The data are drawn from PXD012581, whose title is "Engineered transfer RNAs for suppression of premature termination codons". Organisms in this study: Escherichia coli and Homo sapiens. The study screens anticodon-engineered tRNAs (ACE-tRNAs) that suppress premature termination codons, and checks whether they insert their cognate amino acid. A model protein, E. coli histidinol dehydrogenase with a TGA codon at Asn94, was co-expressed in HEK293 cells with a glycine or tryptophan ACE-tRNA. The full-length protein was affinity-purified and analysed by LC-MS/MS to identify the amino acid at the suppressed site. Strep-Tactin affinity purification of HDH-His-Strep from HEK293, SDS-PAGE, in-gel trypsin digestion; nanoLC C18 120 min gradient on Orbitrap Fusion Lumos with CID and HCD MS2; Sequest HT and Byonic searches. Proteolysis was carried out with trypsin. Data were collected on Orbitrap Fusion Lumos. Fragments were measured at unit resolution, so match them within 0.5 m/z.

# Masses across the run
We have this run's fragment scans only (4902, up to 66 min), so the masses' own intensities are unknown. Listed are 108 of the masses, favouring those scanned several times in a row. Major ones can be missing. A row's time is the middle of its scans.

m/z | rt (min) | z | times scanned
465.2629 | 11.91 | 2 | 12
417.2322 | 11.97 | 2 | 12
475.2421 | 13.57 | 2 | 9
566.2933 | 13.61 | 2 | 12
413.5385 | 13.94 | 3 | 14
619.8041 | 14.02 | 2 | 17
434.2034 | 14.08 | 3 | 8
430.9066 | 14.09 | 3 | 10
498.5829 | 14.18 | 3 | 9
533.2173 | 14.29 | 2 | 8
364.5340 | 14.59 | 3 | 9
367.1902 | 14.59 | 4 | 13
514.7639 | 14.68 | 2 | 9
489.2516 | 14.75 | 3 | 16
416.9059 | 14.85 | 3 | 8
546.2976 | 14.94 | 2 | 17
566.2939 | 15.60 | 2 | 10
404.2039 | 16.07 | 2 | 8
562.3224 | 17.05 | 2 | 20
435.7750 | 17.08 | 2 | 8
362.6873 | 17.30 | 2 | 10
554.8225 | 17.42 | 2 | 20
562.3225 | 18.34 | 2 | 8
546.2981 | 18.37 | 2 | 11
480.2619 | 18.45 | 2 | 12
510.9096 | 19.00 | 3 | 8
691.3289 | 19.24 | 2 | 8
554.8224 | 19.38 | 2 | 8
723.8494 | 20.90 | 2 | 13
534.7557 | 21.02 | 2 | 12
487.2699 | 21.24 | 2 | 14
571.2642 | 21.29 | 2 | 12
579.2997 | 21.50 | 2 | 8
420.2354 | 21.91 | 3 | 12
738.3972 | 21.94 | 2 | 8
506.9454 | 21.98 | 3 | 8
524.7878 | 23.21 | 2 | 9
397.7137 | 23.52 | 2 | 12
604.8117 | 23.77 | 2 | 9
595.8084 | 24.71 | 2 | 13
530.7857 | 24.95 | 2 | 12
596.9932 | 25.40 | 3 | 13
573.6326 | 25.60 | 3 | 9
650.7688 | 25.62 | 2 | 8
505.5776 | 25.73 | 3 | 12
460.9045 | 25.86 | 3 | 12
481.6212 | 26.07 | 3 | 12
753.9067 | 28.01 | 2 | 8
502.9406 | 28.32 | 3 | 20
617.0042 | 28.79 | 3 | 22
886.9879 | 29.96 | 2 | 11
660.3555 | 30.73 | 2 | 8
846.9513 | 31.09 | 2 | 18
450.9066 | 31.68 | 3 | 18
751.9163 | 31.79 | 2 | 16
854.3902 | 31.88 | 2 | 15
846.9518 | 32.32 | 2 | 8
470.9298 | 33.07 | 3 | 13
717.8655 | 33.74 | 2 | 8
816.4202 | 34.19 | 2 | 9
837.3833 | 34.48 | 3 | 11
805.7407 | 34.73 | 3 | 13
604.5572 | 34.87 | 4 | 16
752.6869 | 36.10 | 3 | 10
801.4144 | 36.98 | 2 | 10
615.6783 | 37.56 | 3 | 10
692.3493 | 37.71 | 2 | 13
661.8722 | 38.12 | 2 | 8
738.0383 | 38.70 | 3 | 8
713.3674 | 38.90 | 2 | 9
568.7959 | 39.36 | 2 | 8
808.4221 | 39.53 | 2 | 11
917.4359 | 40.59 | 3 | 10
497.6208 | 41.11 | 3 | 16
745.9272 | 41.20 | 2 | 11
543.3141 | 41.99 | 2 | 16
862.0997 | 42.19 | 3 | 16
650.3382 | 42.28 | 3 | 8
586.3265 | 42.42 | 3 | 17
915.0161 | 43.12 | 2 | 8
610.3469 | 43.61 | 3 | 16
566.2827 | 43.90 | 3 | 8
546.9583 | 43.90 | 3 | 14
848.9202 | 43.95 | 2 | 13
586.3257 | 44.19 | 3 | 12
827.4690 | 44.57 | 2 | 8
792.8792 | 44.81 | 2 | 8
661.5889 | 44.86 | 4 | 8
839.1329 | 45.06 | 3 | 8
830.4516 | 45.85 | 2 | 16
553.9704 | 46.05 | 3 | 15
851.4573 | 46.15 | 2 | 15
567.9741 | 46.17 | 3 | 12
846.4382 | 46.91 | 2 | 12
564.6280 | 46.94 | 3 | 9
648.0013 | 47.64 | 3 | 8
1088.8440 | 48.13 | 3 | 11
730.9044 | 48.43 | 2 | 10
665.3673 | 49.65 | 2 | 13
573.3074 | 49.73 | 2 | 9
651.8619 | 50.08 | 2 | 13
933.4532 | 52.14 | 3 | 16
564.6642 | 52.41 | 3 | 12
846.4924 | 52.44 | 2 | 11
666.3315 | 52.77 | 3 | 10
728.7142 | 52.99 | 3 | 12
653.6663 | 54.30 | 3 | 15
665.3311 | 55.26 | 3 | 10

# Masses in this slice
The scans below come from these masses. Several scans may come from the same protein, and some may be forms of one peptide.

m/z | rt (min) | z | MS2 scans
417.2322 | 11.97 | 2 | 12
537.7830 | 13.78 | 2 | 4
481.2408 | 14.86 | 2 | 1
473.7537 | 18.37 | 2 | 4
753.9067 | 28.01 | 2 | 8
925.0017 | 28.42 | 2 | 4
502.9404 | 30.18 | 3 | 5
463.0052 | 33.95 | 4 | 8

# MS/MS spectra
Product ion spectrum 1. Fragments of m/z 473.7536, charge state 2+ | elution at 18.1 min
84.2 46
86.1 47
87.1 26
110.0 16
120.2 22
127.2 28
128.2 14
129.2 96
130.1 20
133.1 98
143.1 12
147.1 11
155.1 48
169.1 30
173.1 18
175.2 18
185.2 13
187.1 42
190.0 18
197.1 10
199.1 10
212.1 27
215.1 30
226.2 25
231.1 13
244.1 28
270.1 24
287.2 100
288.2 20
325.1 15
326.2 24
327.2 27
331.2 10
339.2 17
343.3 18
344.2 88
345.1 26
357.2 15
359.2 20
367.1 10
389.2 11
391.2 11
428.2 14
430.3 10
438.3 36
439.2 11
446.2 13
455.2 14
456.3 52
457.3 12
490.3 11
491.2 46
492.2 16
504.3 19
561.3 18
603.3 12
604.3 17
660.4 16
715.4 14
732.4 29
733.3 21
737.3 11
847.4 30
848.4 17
Possible identities: {"VDKIFGPGN": "99%"}
Ions assigned: 133.1 is y1 | 190.0 is y2 | 287.2 is y3 | 344.2 is y4 | 491.2 is y5 | 604.3 is y6 | 732.4 is y7 | 847.4 is y8 | 215.1 is b2 | 343.3 is b3 | 456.3 is b4 | 603.3 is b5 | 660.4 is b6 | 173.1 is y2-NH3 | 270.1 is y3-NH3 | 327.2 is y4-NH3 | 715.4 is y7-NH3 | 197.1 is b2-H2O | 325.1 is b3-H2O | 326.2 is b3-NH3 | 438.3 is b4-H2O | 187.1 is a2 | 86.1 is L/I immonium | 120.2 is F immonium | 457.3 is b4 isotope | 492.2 is y5 isotope | 848.4 is y8 isotope

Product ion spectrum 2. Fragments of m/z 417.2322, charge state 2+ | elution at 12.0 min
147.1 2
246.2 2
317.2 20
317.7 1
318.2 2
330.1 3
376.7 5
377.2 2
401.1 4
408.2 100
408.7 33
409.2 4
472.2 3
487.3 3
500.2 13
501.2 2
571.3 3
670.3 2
Possible identities: {"QAM(ox)AVAVK": "99%"}
Ions assigned: 147.1 is y1 | 246.2 is y2 | 317.2 is y3 | 487.3 is y5 | 330.1 is b3-NH3 | 401.1 is b4-NH3 | 500.2 is b5-NH3 | 571.3 is b6-NH3 | 670.3 is b7-NH3 | 408.2 is parent-H2O++ | 501.2 is b5-NH3 isotope

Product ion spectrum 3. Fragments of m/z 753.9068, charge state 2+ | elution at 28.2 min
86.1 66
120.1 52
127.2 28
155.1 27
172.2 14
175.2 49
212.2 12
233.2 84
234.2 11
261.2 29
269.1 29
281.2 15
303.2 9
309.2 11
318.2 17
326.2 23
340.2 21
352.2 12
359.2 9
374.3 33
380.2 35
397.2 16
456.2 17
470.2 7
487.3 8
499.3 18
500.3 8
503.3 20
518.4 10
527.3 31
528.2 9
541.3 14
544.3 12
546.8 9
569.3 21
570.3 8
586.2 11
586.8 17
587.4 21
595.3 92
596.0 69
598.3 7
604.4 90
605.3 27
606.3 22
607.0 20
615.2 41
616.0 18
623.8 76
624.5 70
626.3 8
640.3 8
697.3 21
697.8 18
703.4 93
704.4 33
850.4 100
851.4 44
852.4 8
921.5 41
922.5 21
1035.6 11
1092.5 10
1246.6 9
Possible identities: {"IFGPGNAFVTEAKR": "99%"}
Ions assigned: 175.2 is y1 | 303.2 is y2 | 374.3 is y3 | 503.3 is y4 | 604.4 is y5 | 703.4 is y6 | 850.4 is y7 | 921.5 is y8 | 1035.6 is y9 | 518.4 is y9++ | 1092.5 is y10 | 546.8 is y10++ | 595.3 is y11++ | 1246.6 is y12 | 623.8 is y12++ | 697.3 is y13++ | 261.2 is b2 | 318.2 is b3 | 586.2 is b6 | 587.4 is y5-NH3 | 397.2 is b4-H2O | 569.3 is b6-NH3 | 640.3 is b7-NH3 | 233.2 is a2 | 120.1 is F immonium | 570.3 is b6-NH3 isotope | 605.3 is y5 isotope | 704.4 is y6 isotope | 851.4 is y7 isotope | 922.5 is y8 isotope

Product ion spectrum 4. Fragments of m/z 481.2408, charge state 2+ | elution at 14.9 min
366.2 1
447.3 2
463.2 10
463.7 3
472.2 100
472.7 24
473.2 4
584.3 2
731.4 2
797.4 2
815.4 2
Possible identities: {"ETFHTAQK": "95%"}
Ions assigned: 447.3 is y4 | 731.4 is y6 | 797.4 is b7-H2O | 472.2 is parent-H2O++

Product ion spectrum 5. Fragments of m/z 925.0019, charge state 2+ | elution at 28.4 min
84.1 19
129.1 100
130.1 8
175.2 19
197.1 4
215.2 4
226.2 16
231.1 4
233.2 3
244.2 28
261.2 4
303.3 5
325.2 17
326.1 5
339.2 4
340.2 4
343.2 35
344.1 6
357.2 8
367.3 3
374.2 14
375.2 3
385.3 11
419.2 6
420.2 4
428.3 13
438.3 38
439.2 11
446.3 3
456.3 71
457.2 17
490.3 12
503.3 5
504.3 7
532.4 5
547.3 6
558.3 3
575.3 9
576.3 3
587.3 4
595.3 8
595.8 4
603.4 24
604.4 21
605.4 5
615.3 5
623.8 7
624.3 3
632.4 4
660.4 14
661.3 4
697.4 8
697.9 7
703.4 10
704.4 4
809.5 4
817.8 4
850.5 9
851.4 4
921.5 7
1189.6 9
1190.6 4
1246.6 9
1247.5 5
Against scan 3, the neutral mass is about 342.19 Da heavier. The peaks in common include that scan's y4, y5, y6, y7, y8, y11++, y12 and y13++. Moved by the same mass: scan 3's b2 to 603.4 (b5 here), b3 to 660.4 (b6 here).
Possible identities: {"VDKIFGPGNAFVTEAKR": "99%"}
Ions assigned: 175.2 is y1 | 303.3 is y2 | 374.2 is y3 | 503.3 is y4 | 604.4 is y5 | 703.4 is y6 | 850.5 is y7 | 921.5 is y8 | 1189.6 is y11 | 595.3 is y11++ | 1246.6 is y12 | 697.4 is y13++ | 215.2 is b2 | 343.2 is b3 | 456.3 is b4 | 603.4 is b5 | 660.4 is b6 | 357.2 is y3-NH3 | 587.3 is y5-NH3 | 197.1 is b2-H2O | 325.2 is b3-H2O | 438.3 is b4-H2O | 428.3 is a4 | 575.3 is a5 | 632.4 is a6 | 375.2 is y3 isotope | 457.2 is b4 isotope | 605.4 is y5 isotope | 661.3 is b6 isotope | 704.4 is y6 isotope | 851.4 is y7 isotope | 1190.6 is y11 isotope | 1247.5 is y12 isotope

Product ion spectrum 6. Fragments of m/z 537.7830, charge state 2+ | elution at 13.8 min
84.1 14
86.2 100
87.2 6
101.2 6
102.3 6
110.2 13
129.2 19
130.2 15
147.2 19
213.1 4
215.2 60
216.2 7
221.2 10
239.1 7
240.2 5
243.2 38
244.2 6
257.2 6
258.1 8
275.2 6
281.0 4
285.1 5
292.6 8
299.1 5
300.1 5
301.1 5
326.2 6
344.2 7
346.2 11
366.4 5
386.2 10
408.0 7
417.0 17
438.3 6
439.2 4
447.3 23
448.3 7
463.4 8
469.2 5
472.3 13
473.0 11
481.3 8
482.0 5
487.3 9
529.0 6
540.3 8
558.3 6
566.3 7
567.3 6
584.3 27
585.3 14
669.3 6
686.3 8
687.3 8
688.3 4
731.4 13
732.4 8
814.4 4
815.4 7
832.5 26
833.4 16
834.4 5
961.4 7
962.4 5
Possible identities: {"IETFHTAQK": "99%"}
Ions assigned: 147.2 is y1 | 275.2 is y2 | 346.2 is y3 | 447.3 is y4 | 584.3 is y5 | 292.6 is y5++ | 731.4 is y6 | 832.5 is y7 | 417.0 is y7++ | 481.3 is y8++ | 243.2 is b2 | 344.2 is b3 | 129.2 is y1-H2O | 257.2 is y2-H2O | 258.1 is y2-NH3 | 566.3 is y5-H2O | 814.4 is y7-H2O | 815.4 is y7-NH3 | 472.3 is y8-H2O++ | 326.2 is b3-H2O | 215.2 is a2 | 110.2 is H immonium | 448.3 is y4 isotope | 732.4 is y6 isotope | 833.4 is y7 isotope

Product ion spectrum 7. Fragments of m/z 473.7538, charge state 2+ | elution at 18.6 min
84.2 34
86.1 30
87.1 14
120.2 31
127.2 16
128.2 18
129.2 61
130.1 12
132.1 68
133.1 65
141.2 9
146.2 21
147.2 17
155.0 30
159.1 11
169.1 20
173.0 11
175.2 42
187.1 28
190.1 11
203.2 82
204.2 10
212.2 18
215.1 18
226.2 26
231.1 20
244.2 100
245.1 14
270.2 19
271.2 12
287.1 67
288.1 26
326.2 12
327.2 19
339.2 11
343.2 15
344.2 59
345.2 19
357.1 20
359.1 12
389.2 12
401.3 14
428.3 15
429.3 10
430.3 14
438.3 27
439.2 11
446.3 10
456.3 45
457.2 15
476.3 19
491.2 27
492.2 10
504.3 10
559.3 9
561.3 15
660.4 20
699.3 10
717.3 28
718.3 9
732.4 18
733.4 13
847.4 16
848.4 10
Same precursor as scan 1 and at about the same time. Recurring here: scan 1's b6, y1, y2, y3, y4, y5, y7 and y8.
Possible identities: {"VDKIFGPGN": "99%"}
Ions assigned: 133.1 is y1 | 190.1 is y2 | 287.1 is y3 | 344.2 is y4 | 491.2 is y5 | 732.4 is y7 | 847.4 is y8 | 215.1 is b2 | 343.2 is b3 | 456.3 is b4 | 660.4 is b6 | 173.0 is y2-NH3 | 326.2 is b3-NH3 | 438.3 is b4-H2O | 187.1 is a2 | 86.1 is L/I immonium | 120.2 is F immonium | 457.2 is b4 isotope | 492.2 is y5 isotope | 848.4 is y8 isotope

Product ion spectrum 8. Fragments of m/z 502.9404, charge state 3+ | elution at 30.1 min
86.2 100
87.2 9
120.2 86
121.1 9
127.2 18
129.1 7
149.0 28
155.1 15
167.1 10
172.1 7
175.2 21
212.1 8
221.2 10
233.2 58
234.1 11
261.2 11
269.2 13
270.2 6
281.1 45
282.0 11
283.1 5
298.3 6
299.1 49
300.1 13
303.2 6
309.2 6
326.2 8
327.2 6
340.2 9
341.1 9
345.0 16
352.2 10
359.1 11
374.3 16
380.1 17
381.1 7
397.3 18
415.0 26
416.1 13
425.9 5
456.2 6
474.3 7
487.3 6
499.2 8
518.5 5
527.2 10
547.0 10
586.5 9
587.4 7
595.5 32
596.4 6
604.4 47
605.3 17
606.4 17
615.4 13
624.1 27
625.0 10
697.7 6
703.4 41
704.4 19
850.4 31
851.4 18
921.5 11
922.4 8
Same neutral mass as scan 3, at another charge, but 2 min later. Recurring here: that scan's y5, y6, y7, y8, y9++, y10++, y11++ and y12++.
Possible identities: {"IFGPGNAFVTEAKR": "99%"}
Ions assigned: 175.2 is y1 | 303.2 is y2 | 374.3 is y3 | 604.4 is y5 | 703.4 is y6 | 352.2 is y6++ | 850.4 is y7 | 425.9 is y7++ | 921.5 is y8 | 518.5 is y9++ | 547.0 is y10++ | 595.5 is y11++ | 624.1 is y12++ | 261.2 is b2 | 233.2 is a2 | 397.3 is b4-H2O or y11+++ | 86.2 is L/I immonium | 120.2 is F immonium | 605.3 is y5 isotope | 704.4 is y6 isotope | 851.4 is y7 isotope | 922.4 is y8 isotope

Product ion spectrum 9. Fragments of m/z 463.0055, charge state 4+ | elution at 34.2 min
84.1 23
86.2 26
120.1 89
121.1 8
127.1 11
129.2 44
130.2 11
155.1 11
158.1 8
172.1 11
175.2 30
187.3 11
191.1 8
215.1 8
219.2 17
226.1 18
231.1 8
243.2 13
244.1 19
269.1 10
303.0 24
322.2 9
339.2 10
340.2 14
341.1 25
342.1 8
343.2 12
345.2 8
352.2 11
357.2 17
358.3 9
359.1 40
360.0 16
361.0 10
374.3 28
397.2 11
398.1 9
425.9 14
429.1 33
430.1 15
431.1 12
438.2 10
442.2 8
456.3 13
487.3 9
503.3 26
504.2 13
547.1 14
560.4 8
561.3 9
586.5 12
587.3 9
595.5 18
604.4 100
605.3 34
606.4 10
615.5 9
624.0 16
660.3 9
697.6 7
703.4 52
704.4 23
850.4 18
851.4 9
The same neutral mass as scan 5, in a different charge state, but 6 min later. Shared peaks include that scan's y1, y3, y4, y5, y6, y7, y11++ and y13++.
Possible identities: {"VDKIFGPGNAFVTEAKR": "99%"}
Ions assigned: 175.2 is y1 | 374.3 is y3 | 503.3 is y4 | 604.4 is y5 | 703.4 is y6 | 352.2 is y6++ | 850.4 is y7 | 425.9 is y7++ | 547.1 is y10++ | 595.5 is y11++ | 624.0 is y12++ | 697.6 is y13++ | 215.1 is b2 | 343.2 is b3 | 172.1 is b3++ | 456.3 is b4 | 660.3 is b6 | 158.1 is y1-NH3 | 438.2 is b4-H2O | 86.2 is L/I immonium | 120.1 is F immonium | 605.3 is y5 isotope | 704.4 is y6 isotope | 851.4 is y7 isotope

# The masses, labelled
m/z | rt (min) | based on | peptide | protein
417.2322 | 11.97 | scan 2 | QAM(ox)AVAVK | hisD
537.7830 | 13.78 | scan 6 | IETFHTAQK | hisD
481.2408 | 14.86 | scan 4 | ETFHTAQK | hisD
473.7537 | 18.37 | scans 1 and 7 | VDKIFGPGN | hisD
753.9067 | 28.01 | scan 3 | IFGPGNAFVTEAKR | hisD
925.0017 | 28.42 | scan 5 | VDKIFGPGNAFVTEAKR | hisD
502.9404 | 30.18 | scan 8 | IFGPGNAFVTEAKR | hisD
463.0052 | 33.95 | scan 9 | VDKIFGPGNAFVTEAKR | hisD

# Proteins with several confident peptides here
- Scans 1, 2, 3, 4, 5, 6, 7, 8 and 9: 6 peptides of Histidinol dehydrogenase (hisD, P06988, Escherichia coli). These scans cover residues 86-93, 95-103 and 203-219 of its 434 residues.